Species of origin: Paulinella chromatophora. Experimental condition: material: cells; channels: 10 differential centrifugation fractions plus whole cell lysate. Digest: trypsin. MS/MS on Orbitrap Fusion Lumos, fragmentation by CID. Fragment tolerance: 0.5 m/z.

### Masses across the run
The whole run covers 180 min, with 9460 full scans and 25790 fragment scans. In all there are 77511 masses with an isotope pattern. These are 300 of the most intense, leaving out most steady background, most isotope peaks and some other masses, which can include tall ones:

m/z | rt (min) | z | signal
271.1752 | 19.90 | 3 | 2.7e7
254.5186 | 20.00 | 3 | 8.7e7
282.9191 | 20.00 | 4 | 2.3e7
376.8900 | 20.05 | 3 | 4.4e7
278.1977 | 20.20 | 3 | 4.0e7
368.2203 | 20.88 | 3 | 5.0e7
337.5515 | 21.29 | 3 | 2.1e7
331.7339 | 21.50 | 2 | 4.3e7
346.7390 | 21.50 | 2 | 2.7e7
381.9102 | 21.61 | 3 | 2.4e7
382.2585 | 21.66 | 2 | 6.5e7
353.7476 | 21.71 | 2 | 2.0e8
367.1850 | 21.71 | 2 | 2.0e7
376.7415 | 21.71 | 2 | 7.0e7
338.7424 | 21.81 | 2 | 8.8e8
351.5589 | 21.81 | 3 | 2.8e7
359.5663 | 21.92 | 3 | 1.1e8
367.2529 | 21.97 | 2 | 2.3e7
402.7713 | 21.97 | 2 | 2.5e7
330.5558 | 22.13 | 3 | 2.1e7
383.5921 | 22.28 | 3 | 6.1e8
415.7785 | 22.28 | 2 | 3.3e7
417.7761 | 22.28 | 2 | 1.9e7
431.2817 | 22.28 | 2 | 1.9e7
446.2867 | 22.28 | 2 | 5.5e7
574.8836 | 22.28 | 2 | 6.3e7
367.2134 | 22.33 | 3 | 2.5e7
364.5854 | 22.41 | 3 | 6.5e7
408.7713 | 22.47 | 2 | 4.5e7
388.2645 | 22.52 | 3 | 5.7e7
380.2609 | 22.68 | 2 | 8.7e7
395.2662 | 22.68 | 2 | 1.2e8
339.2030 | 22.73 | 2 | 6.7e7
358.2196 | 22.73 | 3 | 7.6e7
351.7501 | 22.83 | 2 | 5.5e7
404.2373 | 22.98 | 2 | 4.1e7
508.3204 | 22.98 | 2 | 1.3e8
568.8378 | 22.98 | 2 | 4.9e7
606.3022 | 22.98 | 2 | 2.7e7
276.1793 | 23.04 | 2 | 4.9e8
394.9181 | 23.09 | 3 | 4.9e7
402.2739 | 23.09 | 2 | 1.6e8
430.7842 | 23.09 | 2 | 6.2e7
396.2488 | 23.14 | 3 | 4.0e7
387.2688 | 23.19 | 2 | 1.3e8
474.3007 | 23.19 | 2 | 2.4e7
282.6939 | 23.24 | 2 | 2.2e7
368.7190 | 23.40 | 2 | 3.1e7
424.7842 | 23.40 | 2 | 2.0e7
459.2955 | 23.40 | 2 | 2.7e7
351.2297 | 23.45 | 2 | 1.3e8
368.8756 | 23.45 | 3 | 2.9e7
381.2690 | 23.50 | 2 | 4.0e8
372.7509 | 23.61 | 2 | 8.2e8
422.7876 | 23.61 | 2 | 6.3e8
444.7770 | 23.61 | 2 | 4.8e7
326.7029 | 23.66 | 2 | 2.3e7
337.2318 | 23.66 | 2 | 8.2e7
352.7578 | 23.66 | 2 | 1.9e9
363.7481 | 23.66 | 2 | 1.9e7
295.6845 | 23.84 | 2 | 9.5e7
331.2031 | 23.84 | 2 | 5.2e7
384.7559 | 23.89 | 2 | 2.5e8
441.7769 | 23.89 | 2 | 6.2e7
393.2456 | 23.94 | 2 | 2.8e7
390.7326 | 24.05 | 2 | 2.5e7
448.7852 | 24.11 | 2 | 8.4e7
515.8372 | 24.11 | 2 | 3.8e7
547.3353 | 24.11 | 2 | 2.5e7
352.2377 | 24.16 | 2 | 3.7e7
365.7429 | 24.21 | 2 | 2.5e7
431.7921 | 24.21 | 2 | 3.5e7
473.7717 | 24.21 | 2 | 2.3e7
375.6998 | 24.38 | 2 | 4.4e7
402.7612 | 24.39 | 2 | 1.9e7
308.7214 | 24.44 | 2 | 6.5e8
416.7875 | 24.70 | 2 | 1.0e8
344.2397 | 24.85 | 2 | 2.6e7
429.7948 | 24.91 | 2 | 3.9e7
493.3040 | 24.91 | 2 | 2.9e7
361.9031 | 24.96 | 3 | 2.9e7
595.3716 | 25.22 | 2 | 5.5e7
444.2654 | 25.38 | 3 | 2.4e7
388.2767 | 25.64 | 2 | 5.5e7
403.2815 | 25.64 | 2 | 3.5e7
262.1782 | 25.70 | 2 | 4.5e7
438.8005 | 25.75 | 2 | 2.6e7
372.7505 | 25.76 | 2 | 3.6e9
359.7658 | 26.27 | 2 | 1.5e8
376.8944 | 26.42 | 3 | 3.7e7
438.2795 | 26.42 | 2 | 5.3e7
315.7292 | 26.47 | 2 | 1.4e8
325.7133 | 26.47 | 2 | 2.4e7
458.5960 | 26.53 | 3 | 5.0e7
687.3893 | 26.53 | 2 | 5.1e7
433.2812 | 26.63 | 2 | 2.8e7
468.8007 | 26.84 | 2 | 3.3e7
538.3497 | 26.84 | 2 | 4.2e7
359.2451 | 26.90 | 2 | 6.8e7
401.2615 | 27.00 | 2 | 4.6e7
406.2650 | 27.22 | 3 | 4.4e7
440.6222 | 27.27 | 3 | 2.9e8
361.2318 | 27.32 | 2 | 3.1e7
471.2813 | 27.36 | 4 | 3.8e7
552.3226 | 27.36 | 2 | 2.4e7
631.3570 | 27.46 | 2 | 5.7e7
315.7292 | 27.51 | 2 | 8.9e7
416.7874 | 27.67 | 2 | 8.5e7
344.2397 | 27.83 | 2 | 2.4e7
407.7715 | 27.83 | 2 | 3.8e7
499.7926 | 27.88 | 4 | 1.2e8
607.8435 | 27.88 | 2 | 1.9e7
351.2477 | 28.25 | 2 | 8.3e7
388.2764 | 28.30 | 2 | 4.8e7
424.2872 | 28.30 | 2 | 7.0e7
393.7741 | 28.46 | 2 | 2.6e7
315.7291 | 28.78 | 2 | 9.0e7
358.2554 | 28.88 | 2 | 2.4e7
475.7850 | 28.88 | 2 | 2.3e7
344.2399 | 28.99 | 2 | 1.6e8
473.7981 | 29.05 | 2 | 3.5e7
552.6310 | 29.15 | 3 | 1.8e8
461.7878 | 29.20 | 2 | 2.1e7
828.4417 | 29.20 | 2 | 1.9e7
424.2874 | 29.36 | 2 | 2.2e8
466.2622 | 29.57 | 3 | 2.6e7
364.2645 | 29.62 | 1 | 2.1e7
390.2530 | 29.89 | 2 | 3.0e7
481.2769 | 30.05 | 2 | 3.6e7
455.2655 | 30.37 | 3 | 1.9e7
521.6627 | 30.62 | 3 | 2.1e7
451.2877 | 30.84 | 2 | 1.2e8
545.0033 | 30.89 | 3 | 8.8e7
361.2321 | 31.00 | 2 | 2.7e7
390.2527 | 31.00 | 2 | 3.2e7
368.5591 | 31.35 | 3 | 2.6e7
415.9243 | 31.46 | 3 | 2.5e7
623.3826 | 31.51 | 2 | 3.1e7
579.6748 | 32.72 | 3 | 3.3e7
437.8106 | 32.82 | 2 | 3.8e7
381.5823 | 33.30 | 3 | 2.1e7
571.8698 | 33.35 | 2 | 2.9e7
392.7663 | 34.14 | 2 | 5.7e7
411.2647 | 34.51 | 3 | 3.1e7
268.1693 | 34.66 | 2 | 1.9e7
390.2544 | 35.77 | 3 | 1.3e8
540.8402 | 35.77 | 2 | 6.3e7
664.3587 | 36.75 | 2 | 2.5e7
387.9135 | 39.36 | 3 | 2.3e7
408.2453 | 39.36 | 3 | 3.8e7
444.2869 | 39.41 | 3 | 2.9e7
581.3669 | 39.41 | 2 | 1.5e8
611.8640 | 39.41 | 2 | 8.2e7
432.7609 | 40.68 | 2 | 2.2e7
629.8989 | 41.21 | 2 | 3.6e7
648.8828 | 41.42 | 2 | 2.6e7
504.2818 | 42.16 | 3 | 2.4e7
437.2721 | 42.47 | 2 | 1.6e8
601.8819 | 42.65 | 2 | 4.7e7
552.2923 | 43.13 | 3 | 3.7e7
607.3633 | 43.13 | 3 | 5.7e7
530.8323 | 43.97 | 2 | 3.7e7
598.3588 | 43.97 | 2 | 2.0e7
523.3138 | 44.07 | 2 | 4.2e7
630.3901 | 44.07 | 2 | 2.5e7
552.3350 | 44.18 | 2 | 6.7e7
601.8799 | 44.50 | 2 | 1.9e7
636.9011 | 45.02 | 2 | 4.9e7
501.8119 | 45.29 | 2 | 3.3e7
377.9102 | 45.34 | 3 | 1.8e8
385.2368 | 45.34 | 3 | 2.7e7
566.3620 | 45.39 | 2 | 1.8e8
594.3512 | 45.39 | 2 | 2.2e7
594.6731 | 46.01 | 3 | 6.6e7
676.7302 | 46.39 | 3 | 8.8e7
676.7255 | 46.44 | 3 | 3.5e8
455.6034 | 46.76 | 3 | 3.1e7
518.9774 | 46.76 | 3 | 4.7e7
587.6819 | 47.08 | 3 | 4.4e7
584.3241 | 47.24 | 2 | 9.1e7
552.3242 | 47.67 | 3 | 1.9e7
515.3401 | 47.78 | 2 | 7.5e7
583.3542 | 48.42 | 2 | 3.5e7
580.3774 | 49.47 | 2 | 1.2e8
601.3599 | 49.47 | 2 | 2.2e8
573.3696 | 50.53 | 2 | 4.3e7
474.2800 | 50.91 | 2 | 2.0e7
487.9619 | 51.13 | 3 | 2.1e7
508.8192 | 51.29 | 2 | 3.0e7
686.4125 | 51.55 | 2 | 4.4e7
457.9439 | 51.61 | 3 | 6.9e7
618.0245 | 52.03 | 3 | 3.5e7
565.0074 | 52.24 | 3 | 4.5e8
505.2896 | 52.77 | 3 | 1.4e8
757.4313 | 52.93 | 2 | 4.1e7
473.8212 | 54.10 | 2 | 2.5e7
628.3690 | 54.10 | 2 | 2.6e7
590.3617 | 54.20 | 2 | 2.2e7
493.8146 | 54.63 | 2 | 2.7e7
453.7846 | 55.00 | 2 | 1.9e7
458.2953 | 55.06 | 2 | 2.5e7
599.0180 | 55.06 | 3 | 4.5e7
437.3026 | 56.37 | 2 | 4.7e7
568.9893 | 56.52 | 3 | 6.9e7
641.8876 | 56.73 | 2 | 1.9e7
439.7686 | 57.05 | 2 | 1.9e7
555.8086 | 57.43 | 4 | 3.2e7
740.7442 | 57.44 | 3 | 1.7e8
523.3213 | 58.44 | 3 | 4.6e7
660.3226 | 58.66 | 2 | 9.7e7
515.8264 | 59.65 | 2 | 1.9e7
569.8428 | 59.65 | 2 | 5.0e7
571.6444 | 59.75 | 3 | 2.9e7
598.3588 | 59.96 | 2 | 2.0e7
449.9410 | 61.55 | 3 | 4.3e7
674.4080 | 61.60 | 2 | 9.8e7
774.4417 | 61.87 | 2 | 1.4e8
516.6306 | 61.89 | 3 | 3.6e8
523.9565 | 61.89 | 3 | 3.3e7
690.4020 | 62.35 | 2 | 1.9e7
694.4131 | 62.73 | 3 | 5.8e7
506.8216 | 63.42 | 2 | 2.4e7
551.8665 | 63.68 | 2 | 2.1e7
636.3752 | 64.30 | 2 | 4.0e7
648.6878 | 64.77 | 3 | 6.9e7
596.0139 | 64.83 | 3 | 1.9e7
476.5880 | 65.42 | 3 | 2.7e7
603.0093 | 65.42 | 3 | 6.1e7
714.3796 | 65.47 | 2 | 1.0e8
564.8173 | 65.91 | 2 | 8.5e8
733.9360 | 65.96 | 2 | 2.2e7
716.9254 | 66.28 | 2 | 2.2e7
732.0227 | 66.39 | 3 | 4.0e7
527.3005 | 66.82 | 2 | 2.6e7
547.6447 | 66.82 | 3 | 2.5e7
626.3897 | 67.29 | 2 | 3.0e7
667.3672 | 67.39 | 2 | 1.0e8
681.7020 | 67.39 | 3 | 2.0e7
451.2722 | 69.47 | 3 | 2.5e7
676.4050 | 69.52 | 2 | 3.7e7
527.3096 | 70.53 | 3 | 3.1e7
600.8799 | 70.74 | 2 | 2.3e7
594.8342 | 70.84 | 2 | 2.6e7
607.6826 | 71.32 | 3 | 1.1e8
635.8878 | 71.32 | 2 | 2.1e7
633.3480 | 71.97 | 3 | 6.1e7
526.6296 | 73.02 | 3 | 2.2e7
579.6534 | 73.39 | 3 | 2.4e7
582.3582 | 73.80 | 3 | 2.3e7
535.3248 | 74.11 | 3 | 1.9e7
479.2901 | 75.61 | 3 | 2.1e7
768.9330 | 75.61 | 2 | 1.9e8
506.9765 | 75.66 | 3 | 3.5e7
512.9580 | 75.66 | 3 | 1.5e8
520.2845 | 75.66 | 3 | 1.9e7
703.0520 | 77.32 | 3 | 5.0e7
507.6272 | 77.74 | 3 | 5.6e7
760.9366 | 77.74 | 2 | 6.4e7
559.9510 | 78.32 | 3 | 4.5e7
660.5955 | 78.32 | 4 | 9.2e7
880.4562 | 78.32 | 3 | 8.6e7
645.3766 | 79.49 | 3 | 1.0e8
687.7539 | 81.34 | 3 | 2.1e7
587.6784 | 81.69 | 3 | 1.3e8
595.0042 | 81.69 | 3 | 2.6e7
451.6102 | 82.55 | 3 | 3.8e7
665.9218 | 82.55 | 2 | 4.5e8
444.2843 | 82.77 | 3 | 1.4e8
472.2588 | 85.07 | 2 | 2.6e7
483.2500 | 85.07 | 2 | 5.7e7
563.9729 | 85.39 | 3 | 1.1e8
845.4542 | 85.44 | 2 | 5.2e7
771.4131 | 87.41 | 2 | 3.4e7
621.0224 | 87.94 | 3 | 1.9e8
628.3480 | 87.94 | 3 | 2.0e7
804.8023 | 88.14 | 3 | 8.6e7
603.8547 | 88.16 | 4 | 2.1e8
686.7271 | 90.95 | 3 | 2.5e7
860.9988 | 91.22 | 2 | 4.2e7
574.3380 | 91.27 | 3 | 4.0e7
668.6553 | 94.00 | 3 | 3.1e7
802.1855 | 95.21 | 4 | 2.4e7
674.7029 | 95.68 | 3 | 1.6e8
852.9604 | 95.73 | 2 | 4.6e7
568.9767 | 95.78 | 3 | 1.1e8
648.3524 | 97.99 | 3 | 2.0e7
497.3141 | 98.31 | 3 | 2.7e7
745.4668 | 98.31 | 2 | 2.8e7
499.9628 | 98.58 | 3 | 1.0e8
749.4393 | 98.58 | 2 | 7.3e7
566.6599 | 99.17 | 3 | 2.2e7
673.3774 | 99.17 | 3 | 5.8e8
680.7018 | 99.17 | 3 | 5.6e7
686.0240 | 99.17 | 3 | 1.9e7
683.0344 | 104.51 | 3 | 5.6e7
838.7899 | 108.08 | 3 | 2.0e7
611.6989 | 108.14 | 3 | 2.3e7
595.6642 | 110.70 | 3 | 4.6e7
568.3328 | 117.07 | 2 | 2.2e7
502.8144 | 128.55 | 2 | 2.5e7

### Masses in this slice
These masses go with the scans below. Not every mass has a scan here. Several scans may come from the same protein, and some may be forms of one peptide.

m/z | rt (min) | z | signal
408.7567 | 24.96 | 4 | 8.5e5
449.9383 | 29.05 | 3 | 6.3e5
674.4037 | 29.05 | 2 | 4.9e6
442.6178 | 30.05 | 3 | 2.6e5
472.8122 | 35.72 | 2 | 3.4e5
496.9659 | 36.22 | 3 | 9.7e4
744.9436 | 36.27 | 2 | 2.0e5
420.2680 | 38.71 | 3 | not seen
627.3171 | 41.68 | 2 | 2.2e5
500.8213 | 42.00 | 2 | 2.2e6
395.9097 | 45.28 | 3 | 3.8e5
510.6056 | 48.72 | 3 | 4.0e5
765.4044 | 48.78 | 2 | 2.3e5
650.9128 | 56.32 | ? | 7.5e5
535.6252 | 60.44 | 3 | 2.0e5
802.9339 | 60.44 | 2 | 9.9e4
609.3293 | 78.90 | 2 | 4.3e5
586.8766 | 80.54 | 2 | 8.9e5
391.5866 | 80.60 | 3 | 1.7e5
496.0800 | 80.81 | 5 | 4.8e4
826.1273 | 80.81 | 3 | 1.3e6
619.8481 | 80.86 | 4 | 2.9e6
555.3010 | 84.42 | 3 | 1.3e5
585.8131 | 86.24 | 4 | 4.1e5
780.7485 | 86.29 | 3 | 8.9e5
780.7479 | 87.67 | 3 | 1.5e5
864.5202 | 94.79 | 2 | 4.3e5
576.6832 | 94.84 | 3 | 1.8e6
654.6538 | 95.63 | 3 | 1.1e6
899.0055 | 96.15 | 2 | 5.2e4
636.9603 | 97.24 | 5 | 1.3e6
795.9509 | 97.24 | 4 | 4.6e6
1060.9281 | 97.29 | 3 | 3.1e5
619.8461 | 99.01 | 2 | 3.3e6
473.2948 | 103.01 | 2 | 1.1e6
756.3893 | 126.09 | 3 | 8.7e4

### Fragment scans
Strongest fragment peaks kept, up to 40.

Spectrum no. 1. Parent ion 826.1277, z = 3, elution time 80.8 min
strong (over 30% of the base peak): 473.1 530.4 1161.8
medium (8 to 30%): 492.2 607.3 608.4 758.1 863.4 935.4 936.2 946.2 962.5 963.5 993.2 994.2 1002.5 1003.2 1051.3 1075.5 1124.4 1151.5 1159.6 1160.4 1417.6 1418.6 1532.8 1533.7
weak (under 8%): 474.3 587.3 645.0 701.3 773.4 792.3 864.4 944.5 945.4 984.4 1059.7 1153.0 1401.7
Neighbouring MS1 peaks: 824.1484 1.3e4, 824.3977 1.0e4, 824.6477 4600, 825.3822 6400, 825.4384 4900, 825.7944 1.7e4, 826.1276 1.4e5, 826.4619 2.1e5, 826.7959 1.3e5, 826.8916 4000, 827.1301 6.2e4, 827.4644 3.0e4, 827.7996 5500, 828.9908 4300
Potential peptides:
1. [+229.1629]-FDDNAAVIINDDK[+229.1629]NPK[+229.1629], near certain, 99%
Fragment ions:
473.1: y4^2
492.2: b2
530.4: y5^2
587.3: y3
607.3: b3
608.4: b3+i
645.0: y7^2
701.3: y8^2
758.1: y9^2 or b12-H2O^2
792.3: b5
863.4: b6
864.4: b6+i
935.4: y13^2
962.5: b7
963.5: b7+i
993.2: y14^2
1002.5: b14^2
1051.3: b15^2
1059.7: y5
1075.5: b8
1401.7: y8
1417.6: b11
1418.6: b11+i
1532.8: b12
1533.7: b12+i

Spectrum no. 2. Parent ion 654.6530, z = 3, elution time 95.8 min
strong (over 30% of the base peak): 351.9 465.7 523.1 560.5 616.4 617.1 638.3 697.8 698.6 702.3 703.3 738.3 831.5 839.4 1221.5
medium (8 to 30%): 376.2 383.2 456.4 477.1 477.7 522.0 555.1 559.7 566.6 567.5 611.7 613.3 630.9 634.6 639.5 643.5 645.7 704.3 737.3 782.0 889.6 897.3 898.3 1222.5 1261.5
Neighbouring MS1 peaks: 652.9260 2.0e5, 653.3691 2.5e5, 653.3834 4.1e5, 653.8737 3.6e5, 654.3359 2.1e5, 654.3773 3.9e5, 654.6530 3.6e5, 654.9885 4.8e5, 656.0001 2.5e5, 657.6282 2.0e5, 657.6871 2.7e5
Potential peptides: unassigned

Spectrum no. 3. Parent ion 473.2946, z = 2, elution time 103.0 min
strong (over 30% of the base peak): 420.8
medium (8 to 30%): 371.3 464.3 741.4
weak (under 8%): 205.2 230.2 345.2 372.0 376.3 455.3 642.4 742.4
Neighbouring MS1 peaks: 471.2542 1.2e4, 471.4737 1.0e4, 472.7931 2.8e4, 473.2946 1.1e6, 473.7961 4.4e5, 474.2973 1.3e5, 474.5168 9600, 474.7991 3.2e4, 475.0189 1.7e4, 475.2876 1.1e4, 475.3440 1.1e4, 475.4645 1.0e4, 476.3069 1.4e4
Potential peptides:
1. [+229.1629]-DILAVVS, likely, 80%
Fragment ions:
205.2: y2
345.2: b1
464.3: p-H2O^2
642.4: b4
741.4: b5
742.4: b5+i

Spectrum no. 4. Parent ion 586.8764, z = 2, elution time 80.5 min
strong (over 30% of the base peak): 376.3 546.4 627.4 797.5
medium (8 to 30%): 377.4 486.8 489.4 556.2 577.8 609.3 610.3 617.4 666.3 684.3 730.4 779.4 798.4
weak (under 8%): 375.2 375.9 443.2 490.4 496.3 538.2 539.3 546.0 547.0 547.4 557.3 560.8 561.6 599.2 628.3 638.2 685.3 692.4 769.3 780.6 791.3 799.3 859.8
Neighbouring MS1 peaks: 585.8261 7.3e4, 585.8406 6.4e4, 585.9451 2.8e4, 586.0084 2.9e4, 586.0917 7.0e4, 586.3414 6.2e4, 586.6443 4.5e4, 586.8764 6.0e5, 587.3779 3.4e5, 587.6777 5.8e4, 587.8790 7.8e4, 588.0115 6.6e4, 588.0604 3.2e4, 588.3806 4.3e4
Potential peptides:
1. TVLELAGIK[+229.1629], near certain, 99%
Fragment ions:
376.3: y1
377.4: y1+i
443.2: b4
486.8: y7^2
489.4: y2
490.4: y2+i
538.2: b5-H2O
546.4: y3
556.2: b5
557.3: b5+i
577.8: p-H2O^2
609.3: b6-H2O
617.4: y4
627.4: b6
628.3: b6+i
666.3: b7-H2O
684.3: b7
685.3: b7+i
730.4: y5
779.4: b8-H2O
780.6: b8-H2O+i
797.5: b8
798.4: b8+i

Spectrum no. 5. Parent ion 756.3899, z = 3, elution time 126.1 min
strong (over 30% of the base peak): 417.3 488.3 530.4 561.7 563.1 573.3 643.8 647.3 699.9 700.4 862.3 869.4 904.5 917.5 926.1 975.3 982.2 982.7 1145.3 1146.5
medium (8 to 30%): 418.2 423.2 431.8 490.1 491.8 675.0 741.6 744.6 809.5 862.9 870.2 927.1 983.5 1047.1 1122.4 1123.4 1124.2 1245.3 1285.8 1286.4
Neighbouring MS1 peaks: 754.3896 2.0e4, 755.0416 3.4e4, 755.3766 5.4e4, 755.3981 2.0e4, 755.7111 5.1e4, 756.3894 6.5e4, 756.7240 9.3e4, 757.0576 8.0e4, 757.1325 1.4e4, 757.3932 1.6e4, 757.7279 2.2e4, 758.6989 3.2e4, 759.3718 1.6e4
Potential peptides: not identified

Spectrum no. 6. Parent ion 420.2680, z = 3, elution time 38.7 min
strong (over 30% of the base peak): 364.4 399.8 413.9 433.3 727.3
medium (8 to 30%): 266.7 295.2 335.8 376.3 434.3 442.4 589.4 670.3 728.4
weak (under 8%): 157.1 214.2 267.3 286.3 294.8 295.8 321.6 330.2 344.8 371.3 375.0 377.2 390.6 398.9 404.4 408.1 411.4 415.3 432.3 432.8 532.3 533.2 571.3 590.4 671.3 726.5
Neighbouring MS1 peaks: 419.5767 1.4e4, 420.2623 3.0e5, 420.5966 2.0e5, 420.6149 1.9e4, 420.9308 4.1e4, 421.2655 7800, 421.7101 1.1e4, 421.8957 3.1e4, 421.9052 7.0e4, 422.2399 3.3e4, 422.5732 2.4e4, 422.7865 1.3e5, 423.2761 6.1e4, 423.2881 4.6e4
Potential peptides:
1. [+229.1629]-GQVGVGVGK[+229.1629], near certain, 99%
Fragment ions:
266.7: y3^2
295.2: y4^2
335.8: b5^2
364.4: b6^2
376.3: y1
377.2: y1+i
413.9: b7^2
433.3: y2
434.3: y2+i
442.4: b8^2
532.3: y3
533.2: y3+i
571.3: b4
589.4: y4
590.4: y4+i
670.3: b5
727.3: b6
728.4: b6+i

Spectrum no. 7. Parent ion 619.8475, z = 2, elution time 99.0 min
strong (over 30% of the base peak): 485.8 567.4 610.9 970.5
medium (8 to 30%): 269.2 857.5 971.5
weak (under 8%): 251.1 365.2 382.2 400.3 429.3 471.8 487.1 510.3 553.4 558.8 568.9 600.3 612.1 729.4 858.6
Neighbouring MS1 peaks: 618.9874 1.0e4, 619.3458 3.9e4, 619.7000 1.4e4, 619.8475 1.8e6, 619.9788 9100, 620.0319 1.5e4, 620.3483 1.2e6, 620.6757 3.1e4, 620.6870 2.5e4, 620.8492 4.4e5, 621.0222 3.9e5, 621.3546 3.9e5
Potential peptides:
1. [+229.1629]-GISLEQIYS, near certain, 99%
Fragment ions:
251.1: y2-H2O
269.2: y2
400.3: b2
429.3: b6^2
600.3: b4
610.9: p-H2O^2
729.4: b5
857.5: b6
858.6: b6+i
970.5: b7
971.5: b7+i

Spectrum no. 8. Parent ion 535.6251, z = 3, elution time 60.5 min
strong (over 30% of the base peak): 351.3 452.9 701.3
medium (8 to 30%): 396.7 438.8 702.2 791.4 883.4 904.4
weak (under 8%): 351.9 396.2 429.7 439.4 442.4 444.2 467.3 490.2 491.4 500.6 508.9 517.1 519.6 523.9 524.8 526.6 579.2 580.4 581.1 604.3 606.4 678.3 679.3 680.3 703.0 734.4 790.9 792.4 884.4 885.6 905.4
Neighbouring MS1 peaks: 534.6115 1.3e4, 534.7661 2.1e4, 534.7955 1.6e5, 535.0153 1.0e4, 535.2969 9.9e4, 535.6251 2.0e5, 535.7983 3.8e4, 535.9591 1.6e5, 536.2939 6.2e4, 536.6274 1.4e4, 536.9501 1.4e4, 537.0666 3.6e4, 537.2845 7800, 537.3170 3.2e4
Potential peptides:
1. [+229.1629]-ASAFQGIPADAATR, very likely, 85%
Fragment ions:
351.3: y7^2
452.9: b7^2
701.3: y7
702.2: y7+i
791.4: b6
792.4: b6+i
904.4: b7
905.4: b7+i

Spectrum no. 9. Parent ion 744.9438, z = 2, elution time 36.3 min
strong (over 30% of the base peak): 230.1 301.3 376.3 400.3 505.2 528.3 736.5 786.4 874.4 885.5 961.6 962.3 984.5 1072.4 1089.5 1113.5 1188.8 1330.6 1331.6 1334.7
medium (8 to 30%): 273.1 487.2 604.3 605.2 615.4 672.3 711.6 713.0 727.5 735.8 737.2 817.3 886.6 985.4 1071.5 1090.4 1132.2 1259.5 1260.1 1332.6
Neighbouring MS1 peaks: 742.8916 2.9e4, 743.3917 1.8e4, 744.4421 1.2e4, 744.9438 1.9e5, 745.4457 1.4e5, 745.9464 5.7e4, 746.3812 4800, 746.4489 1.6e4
Potential peptides:
1. [+229.1629]-AVQSGNVVEK[+229.1629], near certain, 99%
Fragment ions:
273.1: a1
301.3: b1
376.3: y1
400.3: b2
487.2: y2-H2O
505.2: y2
528.3: b3
604.3: y3
605.2: y3+i
615.4: b4
672.3: b5
735.8: p-H2O^2
786.4: b6
817.3: y5
874.4: y6
885.5: b7
886.6: b7+i
961.6: y7
984.5: b8
985.4: b8+i
1071.5: y8-H2O
1089.5: y8
1090.4: y8+i
1113.5: b9
1188.8: y9

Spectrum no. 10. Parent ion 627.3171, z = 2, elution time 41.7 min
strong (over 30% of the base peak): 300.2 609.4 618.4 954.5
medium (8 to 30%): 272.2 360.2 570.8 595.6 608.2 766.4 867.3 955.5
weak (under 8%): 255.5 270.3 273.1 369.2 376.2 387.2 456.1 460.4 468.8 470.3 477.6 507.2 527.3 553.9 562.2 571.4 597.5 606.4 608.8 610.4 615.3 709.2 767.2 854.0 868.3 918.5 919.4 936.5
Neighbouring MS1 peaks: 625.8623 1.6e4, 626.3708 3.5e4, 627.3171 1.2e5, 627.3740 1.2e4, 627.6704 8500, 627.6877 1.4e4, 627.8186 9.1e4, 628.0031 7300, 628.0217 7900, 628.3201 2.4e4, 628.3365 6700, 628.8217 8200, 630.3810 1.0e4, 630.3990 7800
Potential peptides:
1. LWSTGTTFQGR, near certain, 99%
Fragment ions:
272.2: a2
300.2: b2
360.2: y3
369.2: b3-H2O
387.2: b3
470.3: b4-H2O
507.2: y4
527.3: b5-H2O
570.8: y10^2
608.2: y5
618.4: p-H2O^2
709.2: y6
766.4: y7
767.2: y7+i
867.3: y8
868.3: y8+i
936.5: y9-H2O
954.5: y9
955.5: y9+i

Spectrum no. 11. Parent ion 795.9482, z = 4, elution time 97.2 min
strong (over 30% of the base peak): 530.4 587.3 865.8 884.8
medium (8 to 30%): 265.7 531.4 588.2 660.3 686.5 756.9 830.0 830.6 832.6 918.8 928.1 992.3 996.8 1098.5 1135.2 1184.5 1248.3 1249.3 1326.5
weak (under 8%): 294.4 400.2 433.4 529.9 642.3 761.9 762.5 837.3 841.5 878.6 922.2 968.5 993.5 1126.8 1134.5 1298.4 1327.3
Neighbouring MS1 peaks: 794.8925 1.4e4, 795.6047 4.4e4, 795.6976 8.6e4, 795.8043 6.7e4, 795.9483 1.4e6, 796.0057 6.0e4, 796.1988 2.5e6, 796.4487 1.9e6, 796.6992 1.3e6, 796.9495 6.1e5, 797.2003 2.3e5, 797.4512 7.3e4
Potential peptides:
1. TAGGIFLPDTAQEK[+229.1629]PQVGEVVQVGPGK[+229.1629], very likely, 90%
Fragment ions:
265.7: y3^2
294.4: y4^2
400.2: b5
433.4: y2
530.4: y3
531.4: y3+i
587.3: y4
588.2: y4+i
660.3: b7
686.5: y5
761.9: y13^2
830.0: b14^2
841.5: y20^3
878.6: b15^2
928.1: y22^3
992.3: b17^2
1134.5: b20^2
1184.5: b21^2
1248.3: b22^2
1326.5: b24^2

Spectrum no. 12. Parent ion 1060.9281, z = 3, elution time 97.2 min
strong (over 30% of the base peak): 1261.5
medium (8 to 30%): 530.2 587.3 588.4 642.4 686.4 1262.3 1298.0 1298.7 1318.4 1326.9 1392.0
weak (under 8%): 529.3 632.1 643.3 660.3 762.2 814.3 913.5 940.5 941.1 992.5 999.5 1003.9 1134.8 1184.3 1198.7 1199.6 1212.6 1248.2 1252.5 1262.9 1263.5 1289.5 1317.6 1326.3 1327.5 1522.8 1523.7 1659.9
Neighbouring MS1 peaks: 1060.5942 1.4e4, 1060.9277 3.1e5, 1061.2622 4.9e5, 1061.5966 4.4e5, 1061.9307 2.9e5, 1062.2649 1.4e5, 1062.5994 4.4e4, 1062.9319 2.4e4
Same neutral mass as scan 11, at another charge and at about the same time. The peaks in common include that scan's b20^2, b21^2, b22^2, b24^2, y3, y4, y5 and y13^2.
Potential peptides:
1. TAGGIFLPDTAQEK[+229.1629]PQVGEVVQVGPGK[+229.1629], very likely, 90%
Fragment ions:
529.3: b6-H2O
530.2: y3
587.3: y4
588.4: y4+i
642.4: b7-H2O or b13-H2O^2
660.3: b7
686.4: y5
762.2: y13^2
814.3: y6
913.5: y7
940.5: y14^2
1134.8: b20^2
1184.3: b21^2
1198.7: y10
1199.6: y10+i
1212.6: y19^2
1248.2: b22^2
1261.5: y20^2
1298.0: b23^2 or y11
1326.3: b24^2
1522.8: y13

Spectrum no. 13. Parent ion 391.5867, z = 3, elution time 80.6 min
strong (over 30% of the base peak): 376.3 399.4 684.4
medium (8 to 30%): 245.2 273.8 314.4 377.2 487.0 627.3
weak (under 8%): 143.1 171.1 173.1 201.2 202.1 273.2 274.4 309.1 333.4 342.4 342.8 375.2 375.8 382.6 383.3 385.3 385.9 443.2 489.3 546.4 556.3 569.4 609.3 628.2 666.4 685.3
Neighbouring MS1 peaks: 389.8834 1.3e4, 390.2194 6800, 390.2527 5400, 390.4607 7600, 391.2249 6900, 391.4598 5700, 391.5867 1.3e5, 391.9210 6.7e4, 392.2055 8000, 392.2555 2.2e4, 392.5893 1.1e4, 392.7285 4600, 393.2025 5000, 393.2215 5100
Same neutral mass as scan 4, at another charge and at about the same time. Recurring here: that scan's b4, b5, b6, b7, y1, y2, y3 and y7^2.
Potential peptides:
1. TVLELAGIK[+229.1629], near certain, 99%
Fragment ions:
173.1: a2
201.2: b2
245.2: y2^2
273.8: y3^2
309.1: y4^2
314.4: b6^2
342.8: b7^2
376.3: y1
377.2: y1+i
399.4: b8^2
443.2: b4
487.0: y7^2
489.3: y2
546.4: y3
556.3: b5
609.3: b6-H2O
627.3: b6
628.2: b6+i
666.4: b7-H2O
684.4: b7
685.3: b7+i

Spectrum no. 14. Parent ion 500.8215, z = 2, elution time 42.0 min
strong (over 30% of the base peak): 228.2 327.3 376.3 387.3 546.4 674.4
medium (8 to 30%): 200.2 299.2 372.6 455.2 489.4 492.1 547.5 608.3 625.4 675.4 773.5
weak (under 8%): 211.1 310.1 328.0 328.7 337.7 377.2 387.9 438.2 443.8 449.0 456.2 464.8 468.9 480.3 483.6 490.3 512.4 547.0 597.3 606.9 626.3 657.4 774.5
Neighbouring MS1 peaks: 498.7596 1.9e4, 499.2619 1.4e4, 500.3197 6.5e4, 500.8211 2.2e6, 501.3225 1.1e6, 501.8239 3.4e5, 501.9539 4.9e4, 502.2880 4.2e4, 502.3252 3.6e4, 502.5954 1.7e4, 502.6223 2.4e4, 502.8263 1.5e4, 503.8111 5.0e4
Potential peptides:
1. NLVQGLK[+229.1629], near certain, 99%
Fragment ions:
200.2: a2
211.1: b2-NH3
228.2: b2
299.2: a3
310.1: b3-NH3
327.3: b3
337.7: y4^2
376.3: y1
377.2: y1+i
387.3: y5^2
438.2: b4-NH3
443.8: y6^2
455.2: b4
456.2: b4+i
489.4: y2
490.3: y2+i
492.1: p-H2O^2
512.4: b5
546.4: y3
608.3: b6-NH3
625.4: b6
626.3: b6+i
657.4: y4-NH3
674.4: y4
675.4: y4+i
773.5: y5
774.5: y5+i

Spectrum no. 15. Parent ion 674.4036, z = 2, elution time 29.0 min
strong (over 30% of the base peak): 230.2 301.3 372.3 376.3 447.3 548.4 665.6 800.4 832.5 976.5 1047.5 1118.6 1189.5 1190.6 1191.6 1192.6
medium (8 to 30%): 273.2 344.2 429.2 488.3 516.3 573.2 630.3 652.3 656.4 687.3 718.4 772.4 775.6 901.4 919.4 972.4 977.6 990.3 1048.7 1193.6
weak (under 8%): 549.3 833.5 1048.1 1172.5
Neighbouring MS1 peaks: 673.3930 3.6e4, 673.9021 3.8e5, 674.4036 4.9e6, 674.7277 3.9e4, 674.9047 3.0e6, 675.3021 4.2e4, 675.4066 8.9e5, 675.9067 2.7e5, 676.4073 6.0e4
Potential peptides:
1. [+229.1629]-AAGSGGGITAK[+229.1629], near certain, 99%
Fragment ions:
273.2: a1
301.3: b1
344.2: a2
372.3: b2
376.3: y1
429.2: b3
447.3: y2
488.3: a4
516.3: b4
548.4: y3
549.3: y3+i
573.2: b5
630.3: b6
665.6: p-H2O^2
687.3: b7
718.4: y5
772.4: a8
775.6: y6
800.4: b8
832.5: y7
833.5: y7+i
901.4: b9
919.4: y8
972.4: b10
976.5: y9
977.6: y9+i
1047.5: y10

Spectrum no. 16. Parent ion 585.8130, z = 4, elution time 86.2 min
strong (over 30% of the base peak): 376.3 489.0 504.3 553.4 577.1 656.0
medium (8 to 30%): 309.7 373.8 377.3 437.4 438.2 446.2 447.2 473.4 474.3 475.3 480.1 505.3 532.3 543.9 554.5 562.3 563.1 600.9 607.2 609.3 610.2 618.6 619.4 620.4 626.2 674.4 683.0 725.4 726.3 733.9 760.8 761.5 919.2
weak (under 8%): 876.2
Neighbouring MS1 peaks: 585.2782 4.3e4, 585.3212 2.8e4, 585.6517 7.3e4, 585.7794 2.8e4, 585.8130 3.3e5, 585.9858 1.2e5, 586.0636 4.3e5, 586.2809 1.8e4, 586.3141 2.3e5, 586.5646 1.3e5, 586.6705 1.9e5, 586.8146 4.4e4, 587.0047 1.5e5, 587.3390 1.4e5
Potential peptides:
1. [+229.1629]-M[+15.9949]IQQETFLNVADNSGAK[+229.1629], near certain, 99%
Fragment ions:
376.3: y1
447.2: y2
489.0: b6^2
504.3: y3
505.3: y3+i
609.3: y10^2
683.0: y11^2
725.4: b10^2
733.9: y12^2
760.8: b11^2
919.2: b14^2

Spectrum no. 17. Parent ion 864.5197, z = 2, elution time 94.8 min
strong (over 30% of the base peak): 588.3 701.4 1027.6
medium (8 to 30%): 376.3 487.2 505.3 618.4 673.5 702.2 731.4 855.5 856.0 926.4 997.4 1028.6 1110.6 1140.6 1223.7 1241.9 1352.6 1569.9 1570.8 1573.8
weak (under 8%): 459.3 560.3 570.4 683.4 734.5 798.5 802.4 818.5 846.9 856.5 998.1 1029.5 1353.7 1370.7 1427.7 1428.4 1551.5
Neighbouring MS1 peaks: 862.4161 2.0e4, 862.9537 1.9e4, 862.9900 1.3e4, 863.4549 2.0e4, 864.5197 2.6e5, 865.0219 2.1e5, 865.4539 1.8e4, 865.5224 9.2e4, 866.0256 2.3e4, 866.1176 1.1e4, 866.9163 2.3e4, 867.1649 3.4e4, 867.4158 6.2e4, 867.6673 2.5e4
Potential peptides:
1. [+229.1629]-AGETLPQALLEK[+229.1629], near certain, 99%
Fragment ions:
376.3: y1
459.3: a3
487.2: b3
505.3: y2
560.3: a4
570.4: b4-H2O
588.3: b4
618.4: y3
673.5: a5
683.4: b5-H2O
701.4: b5
702.2: b5+i
731.4: y4
798.5: b6
802.4: y5
855.5: p-H2O^2
926.4: b7
997.4: b8
1027.6: y7
1028.6: y7+i
1110.6: b9
1140.6: y8
1223.7: b10 or y9-H2O
1241.9: y9
1352.6: b11
1370.7: y10
1427.7: y11

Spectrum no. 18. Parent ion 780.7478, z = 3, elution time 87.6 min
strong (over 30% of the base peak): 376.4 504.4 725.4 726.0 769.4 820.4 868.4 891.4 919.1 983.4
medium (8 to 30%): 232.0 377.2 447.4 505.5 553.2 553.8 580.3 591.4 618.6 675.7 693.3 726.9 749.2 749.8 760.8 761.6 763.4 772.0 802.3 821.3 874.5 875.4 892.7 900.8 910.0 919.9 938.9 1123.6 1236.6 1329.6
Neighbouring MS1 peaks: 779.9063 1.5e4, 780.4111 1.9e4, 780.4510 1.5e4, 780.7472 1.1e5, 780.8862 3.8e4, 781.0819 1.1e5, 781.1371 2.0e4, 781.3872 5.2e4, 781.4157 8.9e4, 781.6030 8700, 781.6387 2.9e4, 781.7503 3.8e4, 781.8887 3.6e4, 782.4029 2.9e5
The same neutral mass as scan 16, in a different charge state. The peaks in common include that scan's b10^2, b11^2, b14^2, y1, y2 and y3.
Potential peptides:
1. [+229.1629]-M[+15.9949]IQQETFLNVADNSGAK[+229.1629], near certain, 99%
Fragment ions:
376.4: y1
447.4: y2
504.4: y3
505.5: y3+i
553.2: y9^2
591.4: y4
725.4: b10^2
760.8: b11^2
820.4: y6
821.3: y6+i
874.5: y7-NH3
875.4: b5 or b13^2
891.4: y7
910.0: b14-H2O^2
919.1: b14^2
983.4: b16^2
1123.6: b7
1236.6: b8

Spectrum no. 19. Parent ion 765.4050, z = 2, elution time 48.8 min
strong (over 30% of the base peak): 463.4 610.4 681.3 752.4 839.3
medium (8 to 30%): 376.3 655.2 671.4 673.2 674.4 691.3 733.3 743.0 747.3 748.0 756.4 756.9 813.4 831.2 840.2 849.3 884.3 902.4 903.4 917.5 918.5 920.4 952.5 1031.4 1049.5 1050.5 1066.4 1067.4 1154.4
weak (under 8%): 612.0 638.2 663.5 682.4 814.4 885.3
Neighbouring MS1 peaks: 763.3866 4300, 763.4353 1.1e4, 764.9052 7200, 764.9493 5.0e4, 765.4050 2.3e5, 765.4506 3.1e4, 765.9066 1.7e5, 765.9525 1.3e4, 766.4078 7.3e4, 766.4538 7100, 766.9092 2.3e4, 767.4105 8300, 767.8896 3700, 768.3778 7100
Potential peptides:
1. STTSSNLSAAFSK[+229.1629], near certain, 99%
Fragment ions:
376.3: y1
463.4: y2
610.4: y3
612.0: y10-H2O^2
671.4: y11^2
673.2: b7-H2O
681.3: y4
682.4: y4+i
691.3: b7
752.4: y5
756.4: p-H2O^2
831.2: b9-H2O
839.3: y6
840.2: y6+i
849.3: b9
902.4: b10-H2O
920.4: b10
952.5: y7
1049.5: b11-H2O or y8-NH3
1066.4: y8
1067.4: b11
1154.4: b12

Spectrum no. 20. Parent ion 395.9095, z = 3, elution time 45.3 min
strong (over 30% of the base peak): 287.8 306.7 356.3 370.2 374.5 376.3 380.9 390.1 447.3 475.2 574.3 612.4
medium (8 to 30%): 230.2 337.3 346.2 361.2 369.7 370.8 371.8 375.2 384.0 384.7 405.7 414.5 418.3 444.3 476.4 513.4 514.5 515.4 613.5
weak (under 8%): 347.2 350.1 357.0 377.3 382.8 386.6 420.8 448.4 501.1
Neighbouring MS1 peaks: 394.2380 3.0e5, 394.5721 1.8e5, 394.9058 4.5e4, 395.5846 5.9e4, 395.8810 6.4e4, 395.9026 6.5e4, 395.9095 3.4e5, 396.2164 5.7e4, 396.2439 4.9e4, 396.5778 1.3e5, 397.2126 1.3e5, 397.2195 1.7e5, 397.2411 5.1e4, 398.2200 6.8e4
Potential peptides:
1. [+229.1629]-AIVVVGNER, near certain, 98%
Fragment ions:
287.8: y5^2
306.7: b4^2
337.3: y6^2
356.3: b5^2
384.7: b6^2
390.1: p-H2O^3
414.5: b2
418.3: y3
475.2: y4
476.4: y4+i
513.4: b3
514.5: b3+i
574.3: y5
612.4: b4
613.5: b4+i

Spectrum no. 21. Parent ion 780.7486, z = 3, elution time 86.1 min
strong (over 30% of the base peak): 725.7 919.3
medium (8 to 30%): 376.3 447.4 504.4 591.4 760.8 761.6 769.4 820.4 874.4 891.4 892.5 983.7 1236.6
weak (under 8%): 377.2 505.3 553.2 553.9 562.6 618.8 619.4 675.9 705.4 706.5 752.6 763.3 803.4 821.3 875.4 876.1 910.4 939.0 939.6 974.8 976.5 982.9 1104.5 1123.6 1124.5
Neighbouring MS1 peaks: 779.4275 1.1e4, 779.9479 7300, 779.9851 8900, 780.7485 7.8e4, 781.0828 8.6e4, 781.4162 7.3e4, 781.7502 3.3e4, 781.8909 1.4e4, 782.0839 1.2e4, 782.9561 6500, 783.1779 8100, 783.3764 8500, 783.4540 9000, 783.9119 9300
Same neutral mass as scan 16, in a different charge state and at about the same time. The peaks in common include scan 16's b10^2, b11^2, b14^2, y1, y2 and y3.
Potential peptides:
1. [+229.1629]-M[+15.9949]IQQETFLNVADNSGAK[+229.1629], near certain, 99%
Fragment ions:
376.3: y1
447.4: y2
504.4: y3
505.3: y3+i
591.4: y4
618.8: b8^2
675.9: b9^2
705.4: y5
725.7: b10^2
760.8: b11^2
803.4: y6-NH3
820.4: y6
821.3: y6+i
874.4: y7-NH3
891.4: y7
892.5: y7+i
919.3: b14^2
976.5: b6
1104.5: y9
1123.6: b7
1236.6: b8

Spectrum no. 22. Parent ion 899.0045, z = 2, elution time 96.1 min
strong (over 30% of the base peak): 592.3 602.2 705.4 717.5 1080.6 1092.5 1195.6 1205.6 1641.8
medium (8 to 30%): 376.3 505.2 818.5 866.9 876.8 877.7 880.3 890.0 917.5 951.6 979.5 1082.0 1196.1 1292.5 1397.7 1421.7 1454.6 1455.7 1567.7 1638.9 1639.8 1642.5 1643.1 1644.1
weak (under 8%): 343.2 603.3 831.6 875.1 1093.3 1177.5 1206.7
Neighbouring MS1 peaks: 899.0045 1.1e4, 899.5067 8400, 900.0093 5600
Potential peptides:
1. [+229.1629]-LGSDDYVLLSEK[+229.1629], near certain, 99%
Fragment ions:
343.2: b1
376.3: y1
505.2: y2
592.3: y3
602.2: b4
603.3: b4+i
705.4: y4
717.5: b5
818.5: y5
880.3: b6
890.0: p-H2O^2
917.5: y6
979.5: b7
1080.6: y7
1092.5: b8
1093.3: b8+i
1195.6: y8
1205.6: b9
1206.7: b9+i
1292.5: b10
1397.7: y10
1421.7: b11
1454.6: y11
1455.7: y11+i

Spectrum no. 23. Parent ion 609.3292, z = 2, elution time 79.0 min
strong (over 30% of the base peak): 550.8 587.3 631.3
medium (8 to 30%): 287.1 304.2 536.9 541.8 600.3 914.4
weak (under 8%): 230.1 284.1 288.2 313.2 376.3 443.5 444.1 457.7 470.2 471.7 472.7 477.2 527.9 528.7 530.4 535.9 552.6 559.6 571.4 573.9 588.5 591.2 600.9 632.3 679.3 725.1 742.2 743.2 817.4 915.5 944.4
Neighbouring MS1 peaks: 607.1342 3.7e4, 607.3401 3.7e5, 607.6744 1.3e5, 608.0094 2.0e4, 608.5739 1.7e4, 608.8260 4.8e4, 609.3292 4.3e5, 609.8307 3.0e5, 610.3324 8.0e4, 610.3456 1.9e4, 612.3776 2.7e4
Potential peptides:
1. TGDK[+229.1629]PWWV, near certain, 98%
Fragment ions:
287.1: y2-NH3
304.2: y2
472.7: y5^2
530.4: y6^2
541.8: b7-H2O^2
550.8: b7^2
587.3: y4
588.5: y4+i
600.3: p-H2O^2
631.3: b4
632.3: b4+i
914.4: b6
915.5: b6+i

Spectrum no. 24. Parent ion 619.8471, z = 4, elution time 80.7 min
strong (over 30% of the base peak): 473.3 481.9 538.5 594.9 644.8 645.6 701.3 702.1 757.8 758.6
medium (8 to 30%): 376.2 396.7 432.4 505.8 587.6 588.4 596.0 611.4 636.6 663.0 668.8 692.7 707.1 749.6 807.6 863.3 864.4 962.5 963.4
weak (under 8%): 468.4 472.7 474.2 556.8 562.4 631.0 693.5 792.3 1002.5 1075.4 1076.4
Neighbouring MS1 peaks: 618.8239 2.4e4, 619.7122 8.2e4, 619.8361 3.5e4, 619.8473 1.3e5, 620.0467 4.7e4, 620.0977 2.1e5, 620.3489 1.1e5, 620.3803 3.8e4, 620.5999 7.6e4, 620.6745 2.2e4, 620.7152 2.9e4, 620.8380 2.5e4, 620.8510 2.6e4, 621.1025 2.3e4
The same neutral mass as scan 1, at another charge and at about the same time. Recurring here: scan 1's b5, b6, b7, b8, b14^2, y3, y7^2 and y8^2.
Potential peptides:
1. [+229.1629]-FDDNAAVIINDDK[+229.1629]NPK[+229.1629], near certain, 99%
Fragment ions:
376.2: y1
396.7: b5^2
432.4: b6^2
473.3: y2
481.9: b7^2
505.8: y9^3
538.5: b8^2
562.4: y11^3
587.6: y3
594.9: b9^2
644.8: y7^2
701.3: y8^2
757.8: y9^2 or b12-H2O^2
792.3: b5
807.6: y10^2
863.3: b6
864.4: b6+i
962.5: b7
963.4: b7+i
1002.5: b14^2
1075.4: b8
1076.4: b8+i

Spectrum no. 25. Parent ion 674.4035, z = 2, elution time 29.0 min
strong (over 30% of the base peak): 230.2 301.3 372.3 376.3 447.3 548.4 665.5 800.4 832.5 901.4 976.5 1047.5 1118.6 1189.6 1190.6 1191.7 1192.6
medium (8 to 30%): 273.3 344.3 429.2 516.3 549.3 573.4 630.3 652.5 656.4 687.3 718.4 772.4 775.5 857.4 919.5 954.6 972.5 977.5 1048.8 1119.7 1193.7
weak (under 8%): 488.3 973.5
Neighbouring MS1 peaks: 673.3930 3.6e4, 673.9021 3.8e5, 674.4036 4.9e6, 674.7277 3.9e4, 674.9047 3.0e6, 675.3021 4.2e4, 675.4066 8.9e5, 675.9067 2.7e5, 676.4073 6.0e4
Same precursor as scan 15 and at about the same time. The peaks in common include that scan's y2, y3, y5, y6, y7, y8, y9 and y10.
Potential peptides:
1. [+229.1629]-AAGSGGGITAK[+229.1629], near certain, 99%
Fragment ions:
273.3: a1
301.3: b1
344.3: a2
372.3: b2
376.3: y1
429.2: b3
447.3: y2
488.3: a4
516.3: b4
548.4: y3
549.3: y3+i
573.4: b5
630.3: b6
665.5: p-H2O^2
687.3: b7
718.4: y5
772.4: a8
775.5: y6
800.4: b8
832.5: y7
901.4: b9
919.5: y8
954.6: b10-H2O
972.5: b10
973.5: b10+i
976.5: y9
977.5: y9+i
1047.5: y10

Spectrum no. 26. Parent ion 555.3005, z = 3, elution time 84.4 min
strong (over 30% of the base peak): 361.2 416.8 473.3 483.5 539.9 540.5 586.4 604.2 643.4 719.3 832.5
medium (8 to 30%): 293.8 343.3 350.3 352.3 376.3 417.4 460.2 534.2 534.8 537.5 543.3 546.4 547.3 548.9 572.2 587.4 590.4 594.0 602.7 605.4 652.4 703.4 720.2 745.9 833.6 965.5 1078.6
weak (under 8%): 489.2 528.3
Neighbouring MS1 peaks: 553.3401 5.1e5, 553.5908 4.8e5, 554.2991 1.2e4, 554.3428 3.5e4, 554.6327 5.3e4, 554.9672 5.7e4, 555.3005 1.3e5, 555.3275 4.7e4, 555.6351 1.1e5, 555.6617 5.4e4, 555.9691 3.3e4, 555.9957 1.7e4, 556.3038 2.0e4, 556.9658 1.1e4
Potential peptides:
1. [+229.1629]-TGTTIEIDGSVWR, likely, 65%
2. [+229.1629]-TGTTIELDGSVWR, long shot, 30%
Fragment ions (top candidate):
361.2: y2
416.8: y7^2 or b6^2
460.2: y3
473.3: b7^2
489.2: b3
547.3: y4
572.2: b4-H2O
590.4: b4
594.0: b10-H2O^2
604.2: y5
643.4: b11-H2O^2
652.4: b11^2
703.4: b5
719.3: y6
720.2: y6+i
745.9: b12^2
832.5: y7 or b6

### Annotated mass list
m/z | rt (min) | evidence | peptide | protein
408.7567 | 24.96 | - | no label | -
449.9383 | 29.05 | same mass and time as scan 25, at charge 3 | [+229.1629]-AAGSGGGITAK[+229.1629] | petC
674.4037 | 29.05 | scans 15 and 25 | [+229.1629]-AAGSGGGITAK[+229.1629] | petC
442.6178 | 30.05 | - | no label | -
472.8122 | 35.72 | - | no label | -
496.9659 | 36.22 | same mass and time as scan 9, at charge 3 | [+229.1629]-AVQSGNVVEK[+229.1629] | efp
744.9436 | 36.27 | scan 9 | [+229.1629]-AVQSGNVVEK[+229.1629] | efp
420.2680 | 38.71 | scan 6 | [+229.1629]-GQVGVGVGK[+229.1629] | rps5
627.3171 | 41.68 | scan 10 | LWSTGTTFQGR | hisS
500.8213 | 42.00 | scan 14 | NLVQGLK[+229.1629] | petC
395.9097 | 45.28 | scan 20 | [+229.1629]-AIVVVGNER | rps5
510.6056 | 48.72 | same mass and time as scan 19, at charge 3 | STTSSNLSAAFSK[+229.1629] | chlL
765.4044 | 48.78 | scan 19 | STTSSNLSAAFSK[+229.1629] | chlL
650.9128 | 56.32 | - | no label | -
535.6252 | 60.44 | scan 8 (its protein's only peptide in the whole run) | [+229.1629]-ASAFQGIPADAATR | Possible methyltransferase (B1X3X9) (rests on one peptide)
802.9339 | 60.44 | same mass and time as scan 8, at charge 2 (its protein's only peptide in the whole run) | [+229.1629]-ASAFQGIPADAATR | Possible methyltransferase (B1X3X9) (rests on one peptide)
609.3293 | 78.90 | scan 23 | TGDK[+229.1629]PWWV | petC
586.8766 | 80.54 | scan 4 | TVLELAGIK[+229.1629] | rps5
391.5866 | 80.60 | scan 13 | TVLELAGIK[+229.1629] | rps5
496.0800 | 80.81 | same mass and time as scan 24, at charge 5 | [+229.1629]-FDDNAAVIINDDK[+229.1629]NPK[+229.1629] | rpl14
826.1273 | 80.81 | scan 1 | [+229.1629]-FDDNAAVIINDDK[+229.1629]NPK[+229.1629] | rpl14
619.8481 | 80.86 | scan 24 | [+229.1629]-FDDNAAVIINDDK[+229.1629]NPK[+229.1629] | rpl14
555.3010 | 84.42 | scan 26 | [+229.1629]-TGTTIEIDGSVWR (I or L uncertain) | efp
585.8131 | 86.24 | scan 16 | [+229.1629]-M[+15.9949]IQQETFLNVADNSGAK[+229.1629] | rpl14
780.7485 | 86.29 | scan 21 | [+229.1629]-M[+15.9949]IQQETFLNVADNSGAK[+229.1629] | rpl14
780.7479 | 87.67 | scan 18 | [+229.1629]-M[+15.9949]IQQETFLNVADNSGAK[+229.1629] | rpl14
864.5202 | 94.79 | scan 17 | [+229.1629]-AGETLPQALLEK[+229.1629] | efp
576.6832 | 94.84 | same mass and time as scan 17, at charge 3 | [+229.1629]-AGETLPQALLEK[+229.1629] | efp
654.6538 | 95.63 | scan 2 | no label | -
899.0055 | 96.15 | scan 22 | [+229.1629]-LGSDDYVLLSEK[+229.1629] | groES
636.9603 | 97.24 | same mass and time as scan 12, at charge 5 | TAGGIFLPDTAQEK[+229.1629]PQVGEVVQVGPGK[+229.1629] | groES
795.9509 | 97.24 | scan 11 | TAGGIFLPDTAQEK[+229.1629]PQVGEVVQVGPGK[+229.1629] | groES
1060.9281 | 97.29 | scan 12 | TAGGIFLPDTAQEK[+229.1629]PQVGEVVQVGPGK[+229.1629] | groES
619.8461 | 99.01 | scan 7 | [+229.1629]-GISLEQIYS | rps5
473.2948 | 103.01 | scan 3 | [+229.1629]-DILAVVS (uncertain) | groES, if the peptide is right
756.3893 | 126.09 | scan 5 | no label | -

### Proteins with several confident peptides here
- Scans 1, 16, 18, 21 and 24: 2 peptides of Large ribosomal subunit protein uL14c (rpl14, B1X4Z8, Paulinella chromatophora). These scans cover residues 1-17 and 78-93 of its 121 residues.
- Scans 4, 6, 7, 13 and 20: 4 peptides of Small ribosomal subunit protein uS5c (rps5, B1X4Z2, Paulinella chromatophora). These scans cover residues 87-104, 166-174 and 211-219 of its 219 residues.
- Scans 9, 17 and 26: 3 peptides of Elongation factor P (efp, B1X4J2, Paulinella chromatophora). These scans cover residues 9-21, 43-52 and 56-67 of its 186 residues.
- Scans 11, 12 and 22: 2 peptides of Co-chaperonin GroES (groES, B1X3Z6, Paulinella chromatophora). These scans cover residues 29-55 and 85-96 of its 103 residues. Scan 3 may belong here too.
- Scans 14, 15, 23 and 25: 3 peptides of plastoquinol--plastocyanin reductase (petC, B1X5F2, Paulinella chromatophora). These scans cover residues 46-56, 78-84 and 171-178 of its 178 residues.